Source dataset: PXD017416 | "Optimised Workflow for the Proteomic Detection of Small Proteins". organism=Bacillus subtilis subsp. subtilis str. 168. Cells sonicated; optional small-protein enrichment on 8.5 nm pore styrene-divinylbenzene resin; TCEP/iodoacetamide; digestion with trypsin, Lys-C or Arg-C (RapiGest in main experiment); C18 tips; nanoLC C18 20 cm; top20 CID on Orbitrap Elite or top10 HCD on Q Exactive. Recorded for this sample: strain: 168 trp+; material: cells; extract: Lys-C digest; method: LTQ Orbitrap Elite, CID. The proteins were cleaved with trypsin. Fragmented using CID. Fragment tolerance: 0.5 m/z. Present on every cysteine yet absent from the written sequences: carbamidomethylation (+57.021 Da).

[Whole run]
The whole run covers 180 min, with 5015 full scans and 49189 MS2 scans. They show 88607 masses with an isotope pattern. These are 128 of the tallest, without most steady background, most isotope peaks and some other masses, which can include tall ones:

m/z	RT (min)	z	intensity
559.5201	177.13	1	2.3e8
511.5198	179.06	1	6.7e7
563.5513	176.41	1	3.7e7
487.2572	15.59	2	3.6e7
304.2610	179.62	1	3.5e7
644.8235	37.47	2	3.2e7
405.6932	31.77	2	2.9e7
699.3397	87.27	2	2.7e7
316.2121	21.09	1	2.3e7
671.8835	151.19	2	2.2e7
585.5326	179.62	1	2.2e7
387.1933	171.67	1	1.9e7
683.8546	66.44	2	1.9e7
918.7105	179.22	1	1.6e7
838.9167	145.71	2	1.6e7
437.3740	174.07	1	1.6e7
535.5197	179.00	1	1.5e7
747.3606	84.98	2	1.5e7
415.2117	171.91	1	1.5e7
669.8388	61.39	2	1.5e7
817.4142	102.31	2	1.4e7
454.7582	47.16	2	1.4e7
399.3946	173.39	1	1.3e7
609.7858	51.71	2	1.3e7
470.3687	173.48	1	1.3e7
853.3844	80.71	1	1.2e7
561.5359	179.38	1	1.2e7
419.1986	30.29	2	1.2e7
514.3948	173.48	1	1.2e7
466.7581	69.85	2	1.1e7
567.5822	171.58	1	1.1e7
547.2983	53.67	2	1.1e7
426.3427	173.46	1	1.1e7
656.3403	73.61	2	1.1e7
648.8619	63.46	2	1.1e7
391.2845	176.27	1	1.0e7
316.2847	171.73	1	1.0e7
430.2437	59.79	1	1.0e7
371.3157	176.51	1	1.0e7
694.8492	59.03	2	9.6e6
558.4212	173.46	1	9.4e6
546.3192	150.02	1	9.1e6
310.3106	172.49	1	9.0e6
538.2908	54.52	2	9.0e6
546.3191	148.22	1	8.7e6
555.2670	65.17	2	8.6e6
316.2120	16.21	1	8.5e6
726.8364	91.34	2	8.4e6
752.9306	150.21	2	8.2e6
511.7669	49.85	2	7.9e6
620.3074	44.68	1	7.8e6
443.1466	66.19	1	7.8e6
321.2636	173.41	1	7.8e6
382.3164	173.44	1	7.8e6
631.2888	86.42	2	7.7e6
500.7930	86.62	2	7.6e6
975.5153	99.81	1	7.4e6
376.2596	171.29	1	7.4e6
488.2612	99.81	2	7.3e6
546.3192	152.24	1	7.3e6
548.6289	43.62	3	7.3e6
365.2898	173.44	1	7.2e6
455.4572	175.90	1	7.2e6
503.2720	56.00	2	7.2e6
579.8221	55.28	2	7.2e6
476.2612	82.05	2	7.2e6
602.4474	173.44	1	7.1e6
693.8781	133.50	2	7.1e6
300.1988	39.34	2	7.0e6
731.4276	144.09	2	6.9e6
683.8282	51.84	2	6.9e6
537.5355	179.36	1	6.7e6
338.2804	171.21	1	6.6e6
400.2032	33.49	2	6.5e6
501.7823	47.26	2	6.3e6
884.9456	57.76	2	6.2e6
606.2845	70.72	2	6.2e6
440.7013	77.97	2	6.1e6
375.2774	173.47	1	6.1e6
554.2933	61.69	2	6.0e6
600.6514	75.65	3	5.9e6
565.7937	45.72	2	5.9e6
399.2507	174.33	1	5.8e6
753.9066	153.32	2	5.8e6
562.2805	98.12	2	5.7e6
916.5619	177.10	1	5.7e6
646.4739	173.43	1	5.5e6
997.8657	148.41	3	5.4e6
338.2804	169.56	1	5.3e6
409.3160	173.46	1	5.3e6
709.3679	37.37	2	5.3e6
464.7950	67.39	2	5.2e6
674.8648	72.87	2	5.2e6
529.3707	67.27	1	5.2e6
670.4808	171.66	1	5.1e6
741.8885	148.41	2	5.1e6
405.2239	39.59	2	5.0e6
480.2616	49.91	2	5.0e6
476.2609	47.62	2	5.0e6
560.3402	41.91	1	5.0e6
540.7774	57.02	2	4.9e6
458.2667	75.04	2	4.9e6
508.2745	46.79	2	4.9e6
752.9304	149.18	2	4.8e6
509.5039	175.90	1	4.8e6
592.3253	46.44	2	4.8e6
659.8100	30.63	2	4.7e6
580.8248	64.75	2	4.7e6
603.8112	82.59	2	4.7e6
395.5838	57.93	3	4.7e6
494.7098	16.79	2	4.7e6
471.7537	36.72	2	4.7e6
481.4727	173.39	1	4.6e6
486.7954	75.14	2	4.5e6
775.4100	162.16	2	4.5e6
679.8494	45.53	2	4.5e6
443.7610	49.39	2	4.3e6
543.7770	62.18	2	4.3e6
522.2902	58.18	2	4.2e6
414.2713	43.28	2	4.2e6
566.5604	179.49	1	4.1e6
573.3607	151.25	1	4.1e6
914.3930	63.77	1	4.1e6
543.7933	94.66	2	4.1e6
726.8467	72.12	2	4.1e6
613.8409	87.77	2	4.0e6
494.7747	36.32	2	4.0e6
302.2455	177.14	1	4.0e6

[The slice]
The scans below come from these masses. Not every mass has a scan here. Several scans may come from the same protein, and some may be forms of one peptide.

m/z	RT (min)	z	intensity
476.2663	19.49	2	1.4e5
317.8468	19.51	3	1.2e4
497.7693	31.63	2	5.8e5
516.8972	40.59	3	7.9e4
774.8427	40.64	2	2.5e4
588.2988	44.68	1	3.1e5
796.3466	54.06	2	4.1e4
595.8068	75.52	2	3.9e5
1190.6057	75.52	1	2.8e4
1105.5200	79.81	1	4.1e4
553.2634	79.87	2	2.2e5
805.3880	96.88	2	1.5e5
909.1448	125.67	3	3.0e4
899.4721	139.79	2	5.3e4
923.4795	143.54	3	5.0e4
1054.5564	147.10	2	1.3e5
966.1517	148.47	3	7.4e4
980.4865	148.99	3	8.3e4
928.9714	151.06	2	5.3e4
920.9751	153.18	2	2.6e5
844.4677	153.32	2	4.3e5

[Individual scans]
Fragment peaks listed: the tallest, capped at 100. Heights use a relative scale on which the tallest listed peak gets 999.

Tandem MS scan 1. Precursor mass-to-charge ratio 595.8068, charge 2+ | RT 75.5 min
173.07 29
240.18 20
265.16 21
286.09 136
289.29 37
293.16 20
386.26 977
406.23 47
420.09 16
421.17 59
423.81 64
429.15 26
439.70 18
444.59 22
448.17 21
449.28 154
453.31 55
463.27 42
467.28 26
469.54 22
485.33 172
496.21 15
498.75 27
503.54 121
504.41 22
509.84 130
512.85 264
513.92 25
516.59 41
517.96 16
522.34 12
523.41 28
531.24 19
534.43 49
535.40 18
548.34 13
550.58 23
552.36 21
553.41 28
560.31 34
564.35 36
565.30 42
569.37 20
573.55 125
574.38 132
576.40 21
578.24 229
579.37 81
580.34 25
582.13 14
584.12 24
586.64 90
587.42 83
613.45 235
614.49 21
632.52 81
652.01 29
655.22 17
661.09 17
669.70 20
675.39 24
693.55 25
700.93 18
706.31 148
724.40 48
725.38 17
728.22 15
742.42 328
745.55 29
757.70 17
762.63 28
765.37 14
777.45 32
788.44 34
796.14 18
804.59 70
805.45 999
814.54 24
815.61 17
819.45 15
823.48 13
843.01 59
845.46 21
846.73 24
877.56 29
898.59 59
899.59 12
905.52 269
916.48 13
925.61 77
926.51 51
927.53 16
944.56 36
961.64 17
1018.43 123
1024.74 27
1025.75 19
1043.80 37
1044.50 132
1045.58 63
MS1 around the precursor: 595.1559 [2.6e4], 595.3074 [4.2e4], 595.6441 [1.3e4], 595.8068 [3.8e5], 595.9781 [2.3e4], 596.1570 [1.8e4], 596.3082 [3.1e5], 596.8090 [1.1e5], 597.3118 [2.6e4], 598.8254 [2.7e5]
Ion assignments: y3 = 289.29 | y4 = 386.26 | y5 = 485.33 | y6 = 613.45 | y7 = 742.42 | y8 = 905.52 | y9 = 1018.43 | y9^2 = 509.84 | b1 = 173.07 | b2 = 286.09 | b3 = 449.28 | b4 = 578.24 | b5 = 706.31 | b6 = 805.45 | b9 = 1044.50 | y5-H2O = 467.28 | y7-H2O = 724.40 | b4-H2O = 560.31 | b6-NH3 = 788.44 | a3 = 421.17 | precursor-H2O^2 = 586.64 | b4 iso1 = 579.37 | y6 iso1 = 614.49 | b9 iso1 = 1045.58
Top hit: (carb)-ELYEQVPAAK
Confidence in the match: 90%
Protein: Malonyl CoA-acyl carrier protein transacylase (fabD, P71019)

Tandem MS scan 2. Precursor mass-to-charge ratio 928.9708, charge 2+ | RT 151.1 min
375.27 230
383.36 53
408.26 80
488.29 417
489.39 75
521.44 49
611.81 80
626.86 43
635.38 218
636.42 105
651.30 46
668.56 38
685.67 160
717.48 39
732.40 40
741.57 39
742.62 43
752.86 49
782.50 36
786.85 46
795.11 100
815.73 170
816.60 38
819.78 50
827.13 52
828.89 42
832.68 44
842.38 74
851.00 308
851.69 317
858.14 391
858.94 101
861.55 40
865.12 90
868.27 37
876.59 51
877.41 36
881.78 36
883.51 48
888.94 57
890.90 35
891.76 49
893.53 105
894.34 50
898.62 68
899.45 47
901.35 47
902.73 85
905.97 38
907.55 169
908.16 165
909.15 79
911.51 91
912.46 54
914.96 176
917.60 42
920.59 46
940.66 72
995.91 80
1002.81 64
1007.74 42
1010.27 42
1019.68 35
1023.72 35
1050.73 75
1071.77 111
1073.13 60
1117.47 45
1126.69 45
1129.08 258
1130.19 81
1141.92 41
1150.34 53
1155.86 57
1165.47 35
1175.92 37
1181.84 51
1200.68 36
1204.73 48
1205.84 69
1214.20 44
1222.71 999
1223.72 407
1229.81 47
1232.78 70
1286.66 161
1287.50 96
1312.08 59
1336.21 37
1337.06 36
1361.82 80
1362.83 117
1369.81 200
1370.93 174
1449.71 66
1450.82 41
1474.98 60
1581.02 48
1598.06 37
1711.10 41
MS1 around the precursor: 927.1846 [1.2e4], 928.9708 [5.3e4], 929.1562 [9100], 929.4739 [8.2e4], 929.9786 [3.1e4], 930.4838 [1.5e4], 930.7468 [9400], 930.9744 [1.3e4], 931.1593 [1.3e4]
Ion assignments: y4 = 408.26 | y5 = 521.44 | y6 = 668.56 | y8 = 883.51 | y9 = 940.66 | y12 = 1222.71 | y12^2 = 611.81 | y13 = 1369.81 | y13^2 = 685.67 | y15^2 = 815.73 | y16^2 = 851.00 | b3 = 375.27 | b4 = 488.29 | b5 = 635.38 | b6 = 732.40 | b8 = 917.60 | b13 = 1449.71 | y6-NH3 = 651.30 | y12-H2O = 1204.73 | b4 iso1 = 489.39 | b5 iso1 = 636.42 | y12 iso1 = 1223.72 | y13 iso1 = 1370.93 | b13 iso1 = 1450.82
Top hit: (carb)-IAFLFPGQGSQFIGM(ox)GK
Confidence in the match: 90%
Protein: Malonyl CoA-acyl carrier protein transacylase (fabD, P71019)

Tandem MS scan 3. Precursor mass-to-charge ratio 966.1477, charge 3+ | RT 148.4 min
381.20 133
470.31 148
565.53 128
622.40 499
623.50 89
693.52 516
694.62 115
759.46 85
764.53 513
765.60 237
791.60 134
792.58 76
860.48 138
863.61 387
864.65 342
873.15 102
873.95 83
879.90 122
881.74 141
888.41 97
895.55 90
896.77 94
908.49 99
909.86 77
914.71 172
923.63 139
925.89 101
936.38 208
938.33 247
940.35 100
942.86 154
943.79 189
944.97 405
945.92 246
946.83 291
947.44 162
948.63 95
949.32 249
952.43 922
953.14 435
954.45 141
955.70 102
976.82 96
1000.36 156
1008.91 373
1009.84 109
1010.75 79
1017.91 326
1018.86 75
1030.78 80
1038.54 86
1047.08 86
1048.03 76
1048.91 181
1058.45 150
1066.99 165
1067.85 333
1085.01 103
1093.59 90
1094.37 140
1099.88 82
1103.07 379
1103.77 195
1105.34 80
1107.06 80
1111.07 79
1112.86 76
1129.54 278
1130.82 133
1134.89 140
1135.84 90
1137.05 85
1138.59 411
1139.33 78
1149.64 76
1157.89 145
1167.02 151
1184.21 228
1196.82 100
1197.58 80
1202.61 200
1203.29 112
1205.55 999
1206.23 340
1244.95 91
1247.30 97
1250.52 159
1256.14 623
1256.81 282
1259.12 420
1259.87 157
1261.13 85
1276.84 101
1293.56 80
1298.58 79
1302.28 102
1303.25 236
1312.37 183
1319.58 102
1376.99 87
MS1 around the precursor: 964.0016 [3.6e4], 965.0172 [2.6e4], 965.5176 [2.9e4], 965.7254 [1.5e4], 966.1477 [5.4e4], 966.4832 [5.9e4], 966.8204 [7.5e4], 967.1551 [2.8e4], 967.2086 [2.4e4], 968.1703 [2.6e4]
Ion assignments: y3 = 381.20 | y5 = 565.53 | y6 = 622.40 | y7 = 693.52 | y8 = 764.53 | y9 = 863.61 | y10 = 976.82 | y12 = 1134.89 | y24^2 = 1205.55 | y26^2 = 1312.37 | b20^2 = 1017.91 | b27^2 = 1302.28 | y11-NH3 = 1030.78 | b5-H2O = 470.31 | y6 iso1 = 623.50 | y7 iso1 = 694.62 | y8 iso1 = 765.60 | y12 iso1 = 1135.84
Top hit: ESGITPDFTAGHSLGEYSALVAAGALSFK
Confidence in the match: 90%
Protein: Malonyl CoA-acyl carrier protein transacylase (fabD, P71019)

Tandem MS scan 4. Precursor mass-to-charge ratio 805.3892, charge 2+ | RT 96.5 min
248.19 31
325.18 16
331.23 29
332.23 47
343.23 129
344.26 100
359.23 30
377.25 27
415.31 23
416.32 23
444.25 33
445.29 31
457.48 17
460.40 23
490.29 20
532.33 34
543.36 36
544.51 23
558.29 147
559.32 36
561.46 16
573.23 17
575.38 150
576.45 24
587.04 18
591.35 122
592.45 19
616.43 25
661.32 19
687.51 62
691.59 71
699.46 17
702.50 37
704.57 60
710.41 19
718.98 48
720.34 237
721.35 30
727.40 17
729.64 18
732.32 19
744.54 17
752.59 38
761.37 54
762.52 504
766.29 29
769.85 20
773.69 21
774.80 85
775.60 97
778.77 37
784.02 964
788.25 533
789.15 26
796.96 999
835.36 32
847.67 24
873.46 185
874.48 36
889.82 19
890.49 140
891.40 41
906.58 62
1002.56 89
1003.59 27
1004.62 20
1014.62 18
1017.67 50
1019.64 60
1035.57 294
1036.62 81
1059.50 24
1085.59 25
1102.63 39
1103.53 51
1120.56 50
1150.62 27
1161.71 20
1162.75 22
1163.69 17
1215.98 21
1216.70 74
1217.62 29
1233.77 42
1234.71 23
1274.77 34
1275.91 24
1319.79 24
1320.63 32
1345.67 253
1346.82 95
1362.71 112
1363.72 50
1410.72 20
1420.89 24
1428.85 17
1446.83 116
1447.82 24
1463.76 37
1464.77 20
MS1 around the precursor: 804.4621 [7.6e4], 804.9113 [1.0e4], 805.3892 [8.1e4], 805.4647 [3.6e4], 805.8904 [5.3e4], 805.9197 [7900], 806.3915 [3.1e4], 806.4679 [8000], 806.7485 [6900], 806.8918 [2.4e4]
Ion assignments: y2 = 248.19 | y3 = 377.25 | y4 = 490.29 | y5 = 591.35 | y6 = 720.34 | y8 = 906.58 | y9 = 1035.57 | y10 = 1150.62 | y12 = 1410.72 | b3 = 460.40 | b4 = 575.38 | b6 = 775.60 | b7 = 890.49 | b8 = 1019.64 | b9 = 1120.56 | b10 = 1233.77 | b11 = 1362.71 | b12 = 1463.76 | y3-H2O = 359.23 | y6-H2O = 702.50 | b4-NH3 = 558.29 | b5-NH3 = 687.51 | b7-NH3 = 873.46 | b8-NH3 = 1002.56 | b9-H2O = 1102.63 | b9-NH3 = 1103.53 | b10-NH3 = 1216.70 | b11-NH3 = 1345.67 | b12-NH3 = 1446.83 | b4-NH3 iso1 = 559.32 | b4 iso1 = 576.45 | y5 iso1 = 592.45 | y6 iso1 = 721.35 | b7-NH3 iso1 = 874.48 | b7 iso1 = 891.40 | b8-NH3 iso1 = 1003.59 | y9 iso1 = 1036.62 | b10-NH3 iso1 = 1217.62 | b10 iso1 = 1234.71 | b11-NH3 iso1 = 1346.82 | b11 iso1 = 1363.72 | b12-NH3 iso1 = 1447.82 | b12 iso1 = 1464.77
Top hit: (carb)-RLFDEADETLETK
Confidence in the match: 80%
Alternative assignments: none of these 20%
Protein: Malonyl CoA-acyl carrier protein transacylase (fabD, P71019), if the peptide is right

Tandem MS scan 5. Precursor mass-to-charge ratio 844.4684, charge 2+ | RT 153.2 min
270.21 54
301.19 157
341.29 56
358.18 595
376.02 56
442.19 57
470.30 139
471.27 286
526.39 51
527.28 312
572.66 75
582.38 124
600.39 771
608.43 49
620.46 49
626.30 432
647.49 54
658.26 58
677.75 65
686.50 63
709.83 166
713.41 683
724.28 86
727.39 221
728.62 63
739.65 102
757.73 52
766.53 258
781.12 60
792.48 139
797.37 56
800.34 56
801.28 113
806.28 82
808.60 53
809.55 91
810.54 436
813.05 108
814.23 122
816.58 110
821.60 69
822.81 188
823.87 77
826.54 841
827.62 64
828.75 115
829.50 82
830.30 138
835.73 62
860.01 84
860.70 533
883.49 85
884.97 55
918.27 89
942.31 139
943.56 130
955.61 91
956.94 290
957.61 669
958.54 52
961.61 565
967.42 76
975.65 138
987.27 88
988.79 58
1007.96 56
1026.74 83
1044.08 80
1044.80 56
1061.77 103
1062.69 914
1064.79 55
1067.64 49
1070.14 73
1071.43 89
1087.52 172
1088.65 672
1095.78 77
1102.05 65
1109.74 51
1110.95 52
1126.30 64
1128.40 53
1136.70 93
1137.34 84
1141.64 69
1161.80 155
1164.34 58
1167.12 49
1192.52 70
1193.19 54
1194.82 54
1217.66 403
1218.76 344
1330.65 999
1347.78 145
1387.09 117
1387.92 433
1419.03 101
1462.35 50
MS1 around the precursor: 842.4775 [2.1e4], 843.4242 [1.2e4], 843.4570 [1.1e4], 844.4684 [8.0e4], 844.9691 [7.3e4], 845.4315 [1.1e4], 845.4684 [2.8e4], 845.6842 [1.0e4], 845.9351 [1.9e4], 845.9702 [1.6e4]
Ion assignments: y3 = 301.19 | y4 = 358.18 | y5 = 471.27 | y6 = 600.39 | y7 = 713.41 | y8 = 860.70 | y9 = 961.61 | y10 = 1062.69 | y11 = 1161.80 | y13 = 1347.78 | y14^2 = 709.83 | y15^2 = 766.53 | b2 = 270.21 | b3 = 341.29 | b4 = 470.30 | b5 = 527.28 | b6 = 626.30 | b7 = 727.39 | b9 = 975.65 | b10 = 1088.65 | b11 = 1217.66 | b12 = 1330.65 | b13 = 1387.92 | y6-H2O = 582.38 | b6-H2O = 608.43 | b8-H2O = 810.54 | b9-H2O = 957.61 | a4 = 442.19 | b9-H2O iso1 = 958.54
Top hit: (carb)-LIAEGVTTFIEIGPGK
Confidence in the match: 90%
Protein: Malonyl CoA-acyl carrier protein transacylase (fabD, P71019)

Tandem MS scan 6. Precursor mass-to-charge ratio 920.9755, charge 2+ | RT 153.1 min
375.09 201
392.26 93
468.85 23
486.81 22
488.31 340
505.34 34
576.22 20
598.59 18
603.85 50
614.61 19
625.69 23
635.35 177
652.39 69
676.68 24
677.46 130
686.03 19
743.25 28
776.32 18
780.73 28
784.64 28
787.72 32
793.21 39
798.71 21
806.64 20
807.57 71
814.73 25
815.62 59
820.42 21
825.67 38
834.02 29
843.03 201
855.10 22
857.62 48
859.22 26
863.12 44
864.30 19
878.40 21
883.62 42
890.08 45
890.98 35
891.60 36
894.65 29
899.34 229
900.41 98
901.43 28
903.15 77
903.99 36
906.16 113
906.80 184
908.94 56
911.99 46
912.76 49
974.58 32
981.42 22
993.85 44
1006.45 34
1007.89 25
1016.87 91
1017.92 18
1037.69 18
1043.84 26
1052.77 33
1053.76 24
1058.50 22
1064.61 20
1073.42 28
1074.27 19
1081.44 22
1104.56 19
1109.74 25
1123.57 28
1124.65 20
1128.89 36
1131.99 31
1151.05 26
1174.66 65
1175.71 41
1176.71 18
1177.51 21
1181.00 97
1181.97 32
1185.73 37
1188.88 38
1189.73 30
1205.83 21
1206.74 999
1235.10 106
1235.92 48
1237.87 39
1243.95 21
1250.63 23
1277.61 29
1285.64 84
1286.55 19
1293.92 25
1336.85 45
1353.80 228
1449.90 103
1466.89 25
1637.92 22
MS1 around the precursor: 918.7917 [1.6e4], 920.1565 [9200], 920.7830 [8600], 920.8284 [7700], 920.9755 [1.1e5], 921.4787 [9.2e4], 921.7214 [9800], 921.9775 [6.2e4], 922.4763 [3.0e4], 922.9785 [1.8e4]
Relative to scan 2, this peptide measures about 15.99 Da lighter. The peaks in common include scan 2's b4, b5 and b13. Moved by the same mass: scan 2's y4 to 392.26, y5 to 505.34, y6 to 652.39, y12 to 1206.74, y13 to 1353.80.
Ion assignments: y4 = 392.26 | y5 = 505.34 | y6 = 652.39 | y11 = 1109.74 | y12 = 1206.74 | y13 = 1353.80 | y13^2 = 677.46 | y14 = 1466.89 | y16^2 = 843.03 | b4 = 488.31 | b5 = 635.35 | b9 = 974.58 | b13 = 1449.90 | b15 = 1637.92 | b8-H2O = 899.34 | b3 or y4-NH3 = 375.09 | b8-H2O iso1 = 900.41
Top hit: (carb)-IAFLFPGQGSQFIGMGK
Confidence in the match: 90%
Protein: Malonyl CoA-acyl carrier protein transacylase (fabD, P71019)

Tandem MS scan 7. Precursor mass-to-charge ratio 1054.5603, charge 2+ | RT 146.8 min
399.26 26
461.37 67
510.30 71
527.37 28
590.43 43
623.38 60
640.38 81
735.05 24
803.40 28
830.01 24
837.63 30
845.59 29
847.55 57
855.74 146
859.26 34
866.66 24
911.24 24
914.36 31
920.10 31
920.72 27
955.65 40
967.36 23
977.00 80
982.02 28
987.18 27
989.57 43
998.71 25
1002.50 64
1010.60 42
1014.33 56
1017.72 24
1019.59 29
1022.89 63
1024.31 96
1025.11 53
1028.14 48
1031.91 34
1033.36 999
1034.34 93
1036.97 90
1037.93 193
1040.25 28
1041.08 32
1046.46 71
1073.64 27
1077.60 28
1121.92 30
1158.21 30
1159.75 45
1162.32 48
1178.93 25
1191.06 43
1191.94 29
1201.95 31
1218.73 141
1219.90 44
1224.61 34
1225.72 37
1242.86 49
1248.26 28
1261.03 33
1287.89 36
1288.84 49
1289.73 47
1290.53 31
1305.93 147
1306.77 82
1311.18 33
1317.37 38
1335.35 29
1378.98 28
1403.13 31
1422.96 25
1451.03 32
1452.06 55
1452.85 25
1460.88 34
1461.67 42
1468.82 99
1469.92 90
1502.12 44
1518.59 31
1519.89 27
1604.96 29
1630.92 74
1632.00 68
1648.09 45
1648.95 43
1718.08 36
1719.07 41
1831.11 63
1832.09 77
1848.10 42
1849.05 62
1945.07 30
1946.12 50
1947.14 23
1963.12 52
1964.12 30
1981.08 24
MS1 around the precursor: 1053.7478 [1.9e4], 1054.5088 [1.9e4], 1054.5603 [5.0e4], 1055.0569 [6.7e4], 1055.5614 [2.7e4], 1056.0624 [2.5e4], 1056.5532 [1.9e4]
Ion assignments: y4 = 461.37 | y5 = 590.43 | y10 = 1218.73 | y11 = 1305.93 | y12 = 1468.82 | y14^2 = 855.74 | y16^2 = 977.00 | b3 = 399.26 | b4 = 527.37 | b5 = 640.38 | b10 = 1242.86 | b15 = 1848.10 | b4-NH3 = 510.30 | b5-NH3 = 623.38 | b10-NH3 = 1225.72 | b13-NH3 = 1630.92 | b16-NH3 = 1945.07 | y10 iso1 = 1219.90 | y11 iso1 = 1306.77 | y12 iso1 = 1469.92 | b13-NH3 iso1 = 1632.00
Top hit: (carb)-LIEQLYSPVRFEESINK
Confidence in the match: 85%
Alternative assignments: none of these 15%
Protein: Malonyl CoA-acyl carrier protein transacylase (fabD, P71019)

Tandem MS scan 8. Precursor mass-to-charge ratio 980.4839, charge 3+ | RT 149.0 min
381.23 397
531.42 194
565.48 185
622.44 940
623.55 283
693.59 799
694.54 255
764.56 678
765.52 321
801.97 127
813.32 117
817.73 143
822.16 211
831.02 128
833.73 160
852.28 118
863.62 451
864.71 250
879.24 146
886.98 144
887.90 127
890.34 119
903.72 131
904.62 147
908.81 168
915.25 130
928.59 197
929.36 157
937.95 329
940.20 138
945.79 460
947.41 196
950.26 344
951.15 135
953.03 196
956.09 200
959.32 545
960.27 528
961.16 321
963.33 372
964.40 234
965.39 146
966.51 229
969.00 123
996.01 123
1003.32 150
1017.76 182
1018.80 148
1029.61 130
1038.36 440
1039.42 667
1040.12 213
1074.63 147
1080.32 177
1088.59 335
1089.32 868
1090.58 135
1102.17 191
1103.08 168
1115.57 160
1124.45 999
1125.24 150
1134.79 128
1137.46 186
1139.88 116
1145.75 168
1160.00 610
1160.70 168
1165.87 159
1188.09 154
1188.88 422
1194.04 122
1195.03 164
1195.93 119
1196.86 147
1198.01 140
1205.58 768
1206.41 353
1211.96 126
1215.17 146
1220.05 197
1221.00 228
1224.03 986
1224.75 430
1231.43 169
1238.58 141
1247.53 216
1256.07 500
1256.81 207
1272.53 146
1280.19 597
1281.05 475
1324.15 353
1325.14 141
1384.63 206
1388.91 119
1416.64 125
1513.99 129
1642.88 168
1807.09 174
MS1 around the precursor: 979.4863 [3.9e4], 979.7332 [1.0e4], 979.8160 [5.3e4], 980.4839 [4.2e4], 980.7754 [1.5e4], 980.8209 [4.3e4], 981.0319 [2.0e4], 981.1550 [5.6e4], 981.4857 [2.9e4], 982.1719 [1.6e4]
Relative to scan 3, the neutral mass is about 43.01 Da heavier. Recurring here: scan 3's y3, y5, y6, y7, y8, y9, y12 and y24^2. Shifted by that mass, divided by the ion's charge: scan 3's b20^2 to 1039.42.
Ion assignments: y3 = 381.23 | y5 = 565.48 | y6 = 622.44 | y7 = 693.59 | y8 = 764.56 | y9 = 863.62 | y12 = 1134.79 | y24^2 = 1205.58 | y25^2 = 1256.07 | y28^2 = 1384.63 | b5 = 531.42 | b8 = 890.34 | b12 = 1256.81 | b16 = 1642.88 | b16^2 = 822.16 | b17^2 = 903.72 | b18^2 = 947.41 | b20^2 = 1039.42 | b21^2 = 1088.59 | b22^2 = 1124.45 | b23^2 = 1160.00 | b24^2 = 1188.09 | b25^2 = 1224.03 | b26^2 = 1280.19 | b12-H2O = 1238.58 | y6 iso1 = 623.55 | y7 iso1 = 694.54 | y8 iso1 = 765.52 | y9 iso1 = 864.71
Top hit: (carb)-ESGITPDFTAGHSLGEYSALVAAGALSFK
Confidence in the match: 75%
Alternative assignments: none of these 25%
Protein: Malonyl CoA-acyl carrier protein transacylase (fabD, P71019), if the peptide is right

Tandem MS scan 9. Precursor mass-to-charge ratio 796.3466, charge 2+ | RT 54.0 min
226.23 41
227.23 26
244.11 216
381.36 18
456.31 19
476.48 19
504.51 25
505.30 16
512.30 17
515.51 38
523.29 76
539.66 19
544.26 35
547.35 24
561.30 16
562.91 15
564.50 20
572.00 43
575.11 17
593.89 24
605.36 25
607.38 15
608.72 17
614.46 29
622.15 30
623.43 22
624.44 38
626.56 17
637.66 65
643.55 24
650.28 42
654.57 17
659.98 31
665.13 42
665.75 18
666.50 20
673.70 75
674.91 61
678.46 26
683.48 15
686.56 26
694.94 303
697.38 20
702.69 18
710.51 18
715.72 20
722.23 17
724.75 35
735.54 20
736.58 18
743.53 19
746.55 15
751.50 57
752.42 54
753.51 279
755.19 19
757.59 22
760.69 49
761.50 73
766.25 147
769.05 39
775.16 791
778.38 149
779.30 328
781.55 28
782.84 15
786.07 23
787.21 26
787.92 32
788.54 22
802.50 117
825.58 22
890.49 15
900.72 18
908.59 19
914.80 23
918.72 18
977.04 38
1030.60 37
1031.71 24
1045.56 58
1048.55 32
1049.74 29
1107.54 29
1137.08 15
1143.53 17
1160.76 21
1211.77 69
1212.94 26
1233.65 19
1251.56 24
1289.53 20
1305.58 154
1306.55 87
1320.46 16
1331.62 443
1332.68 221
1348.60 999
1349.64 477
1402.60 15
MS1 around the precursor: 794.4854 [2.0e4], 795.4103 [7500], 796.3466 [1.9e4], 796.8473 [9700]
Ion assignments: y2 = 244.11 | y4 = 515.51 | y5 = 643.55 | y8 = 1045.56 | y8^2 = 523.29 | y9 = 1160.76 | y11^2 = 694.94 | b4 = 547.35 | b10 = 1348.60 | y2-H2O = 226.23 | b6-H2O = 802.50 | b10-NH3 = 1331.62 | b10-NH3 iso1 = 1332.68 | b10 iso1 = 1349.64
Top hit: (carb)-CDLDICEQRDPK
Confidence in the match: 90%
Protein: Probable adenylyl-sulfate kinase (cysC, O34577)

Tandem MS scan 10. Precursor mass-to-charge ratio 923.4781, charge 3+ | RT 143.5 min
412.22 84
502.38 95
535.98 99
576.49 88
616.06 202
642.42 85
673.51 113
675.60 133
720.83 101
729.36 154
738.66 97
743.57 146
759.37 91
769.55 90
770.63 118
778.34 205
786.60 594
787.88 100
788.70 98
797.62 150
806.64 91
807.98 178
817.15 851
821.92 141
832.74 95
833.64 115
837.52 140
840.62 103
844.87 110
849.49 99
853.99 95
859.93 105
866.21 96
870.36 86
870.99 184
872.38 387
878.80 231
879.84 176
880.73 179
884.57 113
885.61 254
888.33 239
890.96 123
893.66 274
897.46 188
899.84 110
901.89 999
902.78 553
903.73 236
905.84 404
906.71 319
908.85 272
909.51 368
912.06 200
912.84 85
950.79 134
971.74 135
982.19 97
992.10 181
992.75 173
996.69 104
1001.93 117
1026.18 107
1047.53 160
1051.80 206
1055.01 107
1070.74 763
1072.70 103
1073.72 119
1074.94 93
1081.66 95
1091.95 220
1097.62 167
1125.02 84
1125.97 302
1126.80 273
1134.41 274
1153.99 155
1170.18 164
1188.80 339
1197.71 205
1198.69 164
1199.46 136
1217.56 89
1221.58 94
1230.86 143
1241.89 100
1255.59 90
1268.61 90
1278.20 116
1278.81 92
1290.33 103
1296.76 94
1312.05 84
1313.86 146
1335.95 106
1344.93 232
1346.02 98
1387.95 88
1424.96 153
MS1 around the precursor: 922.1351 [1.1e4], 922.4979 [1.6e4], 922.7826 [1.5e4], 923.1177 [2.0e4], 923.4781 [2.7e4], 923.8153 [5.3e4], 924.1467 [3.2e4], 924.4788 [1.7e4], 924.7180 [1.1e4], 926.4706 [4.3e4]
Ion assignments: y6 = 576.49 | y7 = 675.60 | y11 = 1070.74 | y12 = 1230.86 | y13 = 1344.93 | y17^2 = 878.80 | y22^2 = 1134.41 | y25^2 = 1313.86 | b4 = 502.38 | b8 = 885.61 | b11 = 1197.71 | b13 = 1424.96 | b21^2 = 1153.99 | b7 or y15^2 = 786.60 | b11 iso1 = 1198.69 | y13 iso1 = 1346.02
Top hit: (carb)-VTEEGNLVQLANLNCPGQIVISGTAK
Confidence in the match: 85%
Alternative assignments: none of these 15%
Protein: Malonyl CoA-acyl carrier protein transacylase (fabD, P71019)

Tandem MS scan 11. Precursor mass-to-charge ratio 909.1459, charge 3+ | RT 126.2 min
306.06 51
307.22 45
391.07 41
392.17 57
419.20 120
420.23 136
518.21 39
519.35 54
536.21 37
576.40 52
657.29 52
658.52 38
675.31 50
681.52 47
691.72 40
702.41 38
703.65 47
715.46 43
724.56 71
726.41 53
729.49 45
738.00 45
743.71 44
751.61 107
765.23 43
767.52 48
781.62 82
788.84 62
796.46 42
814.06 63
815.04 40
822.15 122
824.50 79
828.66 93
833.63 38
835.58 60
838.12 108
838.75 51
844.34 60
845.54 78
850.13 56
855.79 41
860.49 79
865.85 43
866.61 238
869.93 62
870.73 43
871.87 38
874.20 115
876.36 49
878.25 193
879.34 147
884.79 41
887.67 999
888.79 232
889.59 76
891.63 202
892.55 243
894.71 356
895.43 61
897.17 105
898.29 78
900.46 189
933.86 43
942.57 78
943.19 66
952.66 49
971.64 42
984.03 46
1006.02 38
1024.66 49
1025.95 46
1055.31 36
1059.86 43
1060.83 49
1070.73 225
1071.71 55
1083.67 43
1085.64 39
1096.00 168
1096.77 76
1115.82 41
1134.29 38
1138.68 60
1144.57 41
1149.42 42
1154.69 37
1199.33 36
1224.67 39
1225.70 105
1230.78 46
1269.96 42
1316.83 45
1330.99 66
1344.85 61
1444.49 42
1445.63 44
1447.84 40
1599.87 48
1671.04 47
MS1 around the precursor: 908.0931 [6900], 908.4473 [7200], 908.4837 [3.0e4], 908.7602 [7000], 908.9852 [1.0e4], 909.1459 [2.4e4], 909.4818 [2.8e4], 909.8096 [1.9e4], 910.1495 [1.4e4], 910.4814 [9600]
Against scan 10, this peptide measures about 43.00 Da lighter. The peaks in common include that scan's y6, y7, y11, y12 and y22^2. Shifted by that mass: scan 10's b11 to 1154.69.
Ion assignments: y6 = 576.40 | y7 = 675.31 | y11 = 1070.73 | y12 = 1230.78 | y14^2 = 729.49 | y16^2 = 822.15 | y17^2 = 878.25 | y22^2 = 1134.29 | b10 = 1083.67 | b11 = 1154.69 | b15^2 = 828.66 | b8-H2O = 824.50 | y11 iso1 = 1071.71
Top hit: VTEEGNLVQLANLNCPGQIVISGTAK
Confidence in the match: 99%
Protein: Malonyl CoA-acyl carrier protein transacylase (fabD, P71019)

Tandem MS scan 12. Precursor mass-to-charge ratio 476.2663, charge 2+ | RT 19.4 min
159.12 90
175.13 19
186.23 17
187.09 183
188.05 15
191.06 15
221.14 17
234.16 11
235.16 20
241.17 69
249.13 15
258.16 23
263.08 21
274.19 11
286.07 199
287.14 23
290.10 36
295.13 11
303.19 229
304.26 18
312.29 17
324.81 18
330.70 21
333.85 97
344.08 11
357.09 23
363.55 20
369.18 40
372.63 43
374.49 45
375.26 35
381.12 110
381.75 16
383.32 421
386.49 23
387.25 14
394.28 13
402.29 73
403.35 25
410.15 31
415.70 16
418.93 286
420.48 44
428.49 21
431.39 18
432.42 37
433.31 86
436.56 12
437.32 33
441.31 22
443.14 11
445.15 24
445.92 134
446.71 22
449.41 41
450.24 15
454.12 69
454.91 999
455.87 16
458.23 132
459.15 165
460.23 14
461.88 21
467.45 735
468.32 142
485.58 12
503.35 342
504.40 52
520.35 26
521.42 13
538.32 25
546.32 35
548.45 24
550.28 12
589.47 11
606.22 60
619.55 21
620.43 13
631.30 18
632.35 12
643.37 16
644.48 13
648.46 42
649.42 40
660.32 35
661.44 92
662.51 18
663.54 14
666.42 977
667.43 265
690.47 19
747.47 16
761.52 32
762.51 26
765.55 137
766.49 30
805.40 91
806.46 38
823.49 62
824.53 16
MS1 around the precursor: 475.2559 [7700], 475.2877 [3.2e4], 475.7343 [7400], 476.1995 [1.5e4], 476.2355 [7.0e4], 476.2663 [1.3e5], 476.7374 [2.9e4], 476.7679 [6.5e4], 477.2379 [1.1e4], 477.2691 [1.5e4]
Ion assignments: y2 = 303.19 | y3 = 402.29 | y4 = 503.35 | y5 = 666.42 | y5^2 = 333.85 | y6 = 765.55 | y6^2 = 383.32 | y7^2 = 418.93 | b2 = 187.09 | b3 = 286.07 | b7 = 805.40 | y5-H2O = 648.46 | a2 = 159.12 | a3 = 258.16 | precursor-H2O^2 = 467.45 | y3 iso1 = 403.35 | y4 iso1 = 504.40 | y5 iso1 = 667.43 | y6 iso1 = 766.49 | b7 iso1 = 806.46
Top hit: DAVYTVRK
Confidence in the match: 99%
Protein: Malonyl CoA-acyl carrier protein transacylase (fabD, P71019)

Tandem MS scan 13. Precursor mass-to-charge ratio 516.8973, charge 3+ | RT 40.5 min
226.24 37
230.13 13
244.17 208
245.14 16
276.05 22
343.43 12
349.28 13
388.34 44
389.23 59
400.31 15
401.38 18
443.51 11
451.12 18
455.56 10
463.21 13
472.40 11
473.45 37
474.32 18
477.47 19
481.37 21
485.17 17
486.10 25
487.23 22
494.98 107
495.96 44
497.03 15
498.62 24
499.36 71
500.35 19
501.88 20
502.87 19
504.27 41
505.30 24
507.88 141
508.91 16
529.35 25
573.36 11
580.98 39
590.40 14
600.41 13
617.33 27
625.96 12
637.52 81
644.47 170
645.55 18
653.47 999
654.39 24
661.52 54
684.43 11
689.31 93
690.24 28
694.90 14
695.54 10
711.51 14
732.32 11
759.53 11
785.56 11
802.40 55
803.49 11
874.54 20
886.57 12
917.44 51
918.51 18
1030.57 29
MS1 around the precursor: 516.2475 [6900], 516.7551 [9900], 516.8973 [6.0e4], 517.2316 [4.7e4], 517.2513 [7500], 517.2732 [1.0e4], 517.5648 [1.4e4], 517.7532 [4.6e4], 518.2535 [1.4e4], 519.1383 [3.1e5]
Ion assignments: y2 = 244.17 | y9^2 = 580.98 | y10^2 = 637.52 | b2 = 276.05 | b4 = 504.27 | b5 = 617.33 | b10^2 = 653.47 | y2-H2O = 226.24 | b10-H2O^2 = 644.47
Top hit: CDLDICEQRDPK
Confidence in the match: 99%
Protein: Probable adenylyl-sulfate kinase (cysC, O34577)

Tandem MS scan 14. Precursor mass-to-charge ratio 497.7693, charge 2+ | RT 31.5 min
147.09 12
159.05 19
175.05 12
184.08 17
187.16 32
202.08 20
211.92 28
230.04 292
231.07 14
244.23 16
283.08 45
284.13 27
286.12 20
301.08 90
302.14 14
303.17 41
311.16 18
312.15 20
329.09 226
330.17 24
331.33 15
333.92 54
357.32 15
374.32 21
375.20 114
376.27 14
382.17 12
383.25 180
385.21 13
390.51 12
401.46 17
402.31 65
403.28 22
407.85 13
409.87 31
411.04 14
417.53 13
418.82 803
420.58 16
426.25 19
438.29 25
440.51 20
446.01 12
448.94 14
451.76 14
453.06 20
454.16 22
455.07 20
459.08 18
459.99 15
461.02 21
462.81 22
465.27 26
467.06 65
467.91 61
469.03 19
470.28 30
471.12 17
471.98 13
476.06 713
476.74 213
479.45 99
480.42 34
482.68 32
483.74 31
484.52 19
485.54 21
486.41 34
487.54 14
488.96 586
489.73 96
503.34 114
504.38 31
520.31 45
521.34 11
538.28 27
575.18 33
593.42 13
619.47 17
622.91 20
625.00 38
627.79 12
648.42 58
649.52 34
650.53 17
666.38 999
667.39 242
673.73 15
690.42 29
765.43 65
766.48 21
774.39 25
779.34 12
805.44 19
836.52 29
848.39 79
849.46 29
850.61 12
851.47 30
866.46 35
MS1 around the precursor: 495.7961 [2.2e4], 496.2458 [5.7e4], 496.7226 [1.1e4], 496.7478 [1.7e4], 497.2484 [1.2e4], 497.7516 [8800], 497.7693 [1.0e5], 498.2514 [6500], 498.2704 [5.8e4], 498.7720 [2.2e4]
Compared with scan 12, the neutral mass is about 43.01 Da heavier. Recurring here: that scan's y2, y3, y4, y5, y6, y6^2 and y7^2. Moved by the same mass: that scan's b2 to 230.04, b3 to 329.09, b7 to 848.39.
Ion assignments: y2 = 303.17 | y3 = 402.31 | y4 = 503.34 | y5 = 666.38 | y6 = 765.43 | y6^2 = 383.25 | y7 = 836.52 | y7^2 = 418.82 | b2 = 230.04 | b3 = 329.09 | b7 = 848.39 | y2-NH3 = 286.12 | y5-H2O = 648.42 | b5-H2O = 575.18 | a3 = 301.08 | precursor-H2O^2 = 488.96 | y3 iso1 = 403.28 | y4 iso1 = 504.38 | y5 iso1 = 667.39 | y6 iso1 = 766.48 | b7 iso1 = 849.46
Top hit: (carb)-DAVYTVRK
Confidence in the match: 85%
Alternative assignments: none of these 15%
Protein: Malonyl CoA-acyl carrier protein transacylase (fabD, P71019)

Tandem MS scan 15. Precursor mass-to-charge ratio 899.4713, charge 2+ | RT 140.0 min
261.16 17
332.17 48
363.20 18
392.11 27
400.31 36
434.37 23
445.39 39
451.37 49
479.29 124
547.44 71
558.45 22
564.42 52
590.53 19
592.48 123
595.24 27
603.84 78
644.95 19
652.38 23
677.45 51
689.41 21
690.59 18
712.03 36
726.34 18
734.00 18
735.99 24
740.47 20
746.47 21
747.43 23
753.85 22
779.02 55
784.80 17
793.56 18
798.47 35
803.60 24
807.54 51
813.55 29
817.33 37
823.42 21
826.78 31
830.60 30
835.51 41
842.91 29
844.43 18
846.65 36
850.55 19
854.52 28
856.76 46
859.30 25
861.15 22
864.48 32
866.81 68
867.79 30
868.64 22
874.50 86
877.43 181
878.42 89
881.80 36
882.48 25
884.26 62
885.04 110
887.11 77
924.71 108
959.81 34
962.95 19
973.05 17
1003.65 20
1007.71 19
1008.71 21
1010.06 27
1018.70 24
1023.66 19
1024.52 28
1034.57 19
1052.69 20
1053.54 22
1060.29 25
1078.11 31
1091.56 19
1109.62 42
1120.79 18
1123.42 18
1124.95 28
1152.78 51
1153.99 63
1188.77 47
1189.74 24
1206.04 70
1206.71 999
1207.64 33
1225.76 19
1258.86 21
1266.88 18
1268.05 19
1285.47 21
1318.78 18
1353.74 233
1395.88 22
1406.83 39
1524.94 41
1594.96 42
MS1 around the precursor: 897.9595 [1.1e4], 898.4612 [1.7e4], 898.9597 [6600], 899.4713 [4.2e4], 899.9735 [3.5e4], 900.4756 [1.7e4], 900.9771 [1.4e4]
Relative to scan 6, the neutral mass is about 43.01 Da lighter. Shared peaks include scan 6's y6, y11, y12, y13 and y13^2. Moved by the same mass: that scan's b4 to 445.39, b5 to 592.48, b13 to 1406.83, b15 to 1594.96.
Ion assignments: y6 = 652.38 | y9 = 924.71 | y10 = 1052.69 | y11 = 1109.62 | y12 = 1206.71 | y13 = 1353.74 | y13^2 = 677.45 | b3 = 332.17 | b4 = 445.39 | b5 = 592.48 | b6 = 689.41 | b7 = 746.47 | b8 = 874.50 | b10 = 1018.70 | b13 = 1406.83 | b15 = 1594.96 | y12-H2O = 1188.77 | a5 = 564.42 | y12 iso1 = 1207.64
Top hit: IAFLFPGQGSQFIGMGK
Confidence in the match: 99%
Protein: Malonyl CoA-acyl carrier protein transacylase (fabD, P71019)

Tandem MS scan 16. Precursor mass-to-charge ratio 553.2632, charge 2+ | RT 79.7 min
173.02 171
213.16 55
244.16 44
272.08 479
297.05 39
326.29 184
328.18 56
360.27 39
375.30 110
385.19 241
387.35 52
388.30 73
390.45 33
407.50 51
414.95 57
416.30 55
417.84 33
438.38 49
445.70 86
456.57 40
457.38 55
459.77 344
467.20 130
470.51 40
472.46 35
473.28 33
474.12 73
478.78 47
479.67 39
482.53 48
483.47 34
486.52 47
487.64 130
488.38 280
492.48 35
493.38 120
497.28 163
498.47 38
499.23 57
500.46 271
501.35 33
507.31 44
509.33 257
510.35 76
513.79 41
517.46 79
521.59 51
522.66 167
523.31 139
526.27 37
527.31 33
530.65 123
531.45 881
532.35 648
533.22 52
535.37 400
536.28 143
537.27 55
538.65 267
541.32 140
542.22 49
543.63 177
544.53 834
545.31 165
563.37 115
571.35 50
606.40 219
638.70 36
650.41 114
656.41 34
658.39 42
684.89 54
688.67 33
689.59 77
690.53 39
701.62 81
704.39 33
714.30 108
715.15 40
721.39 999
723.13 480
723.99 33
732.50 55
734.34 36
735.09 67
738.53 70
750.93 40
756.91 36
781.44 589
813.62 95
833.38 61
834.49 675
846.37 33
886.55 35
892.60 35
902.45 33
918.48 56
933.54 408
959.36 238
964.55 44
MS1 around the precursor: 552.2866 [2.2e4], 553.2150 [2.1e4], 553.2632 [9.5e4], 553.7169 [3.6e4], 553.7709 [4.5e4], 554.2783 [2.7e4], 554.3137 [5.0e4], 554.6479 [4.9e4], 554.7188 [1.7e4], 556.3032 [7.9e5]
Ion assignments: y3 = 375.30 | y4 = 535.37 | y5 = 606.40 | y6 = 721.39 | y7 = 834.49 | y8 = 933.54 | b1 = 173.02 | b2 = 272.08 | b3 = 385.19 | b4 = 500.46 | b5 = 571.35 | b7 = 846.37 | b8 = 959.36 | y6-NH3 = 704.39 | a2 = 244.16 | precursor-H2O^2 = 544.53 | b4 iso1 = 501.35 | y4 iso1 = 536.28
Top hit: (carb)-EVLDACDIK
Confidence in the match: 90%
Protein: Malonyl CoA-acyl carrier protein transacylase (fabD, P71019)

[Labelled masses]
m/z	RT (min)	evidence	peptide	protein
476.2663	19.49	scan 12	DAVYTVRK	fabD
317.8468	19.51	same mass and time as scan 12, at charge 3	DAVYTVRK	fabD
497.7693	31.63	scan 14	(carb)-DAVYTVRK	fabD
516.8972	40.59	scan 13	CDLDICEQRDPK	cysC
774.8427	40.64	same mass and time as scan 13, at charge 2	CDLDICEQRDPK	cysC
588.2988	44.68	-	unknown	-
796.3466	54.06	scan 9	(carb)-CDLDICEQRDPK	cysC
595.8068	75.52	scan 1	(carb)-ELYEQVPAAK	fabD
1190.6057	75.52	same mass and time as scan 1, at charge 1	(carb)-ELYEQVPAAK	fabD
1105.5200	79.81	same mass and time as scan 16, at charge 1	(carb)-EVLDACDIK	fabD
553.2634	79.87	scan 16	(carb)-EVLDACDIK	fabD
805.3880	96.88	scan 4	(carb)-RLFDEADETLETK (uncertain)	fabD, if the peptide is right
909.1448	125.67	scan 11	VTEEGNLVQLANLNCPGQIVISGTAK	fabD
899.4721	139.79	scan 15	IAFLFPGQGSQFIGMGK	fabD
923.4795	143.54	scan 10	(carb)-VTEEGNLVQLANLNCPGQIVISGTAK	fabD
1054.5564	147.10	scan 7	(carb)-LIEQLYSPVRFEESINK	fabD
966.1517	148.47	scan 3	ESGITPDFTAGHSLGEYSALVAAGALSFK	fabD
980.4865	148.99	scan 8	(carb)-ESGITPDFTAGHSLGEYSALVAAGALSFK (uncertain)	fabD, if the peptide is right
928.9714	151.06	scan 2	(carb)-IAFLFPGQGSQFIGM(ox)GK	fabD
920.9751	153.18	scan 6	(carb)-IAFLFPGQGSQFIGMGK	fabD
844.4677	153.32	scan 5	(carb)-LIAEGVTTFIEIGPGK	fabD

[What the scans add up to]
- Scans 1, 2, 3, 5, 6, 7, 10, 11, 12, 14, 15 and 16: 8 peptides of Malonyl CoA-acyl carrier protein transacylase (fabD, P71019). These scans cover residues 4-30, 79-115, 149-174, 214-222 and 247-279 of its 317 residues. Scans 4 and 8 may belong here too.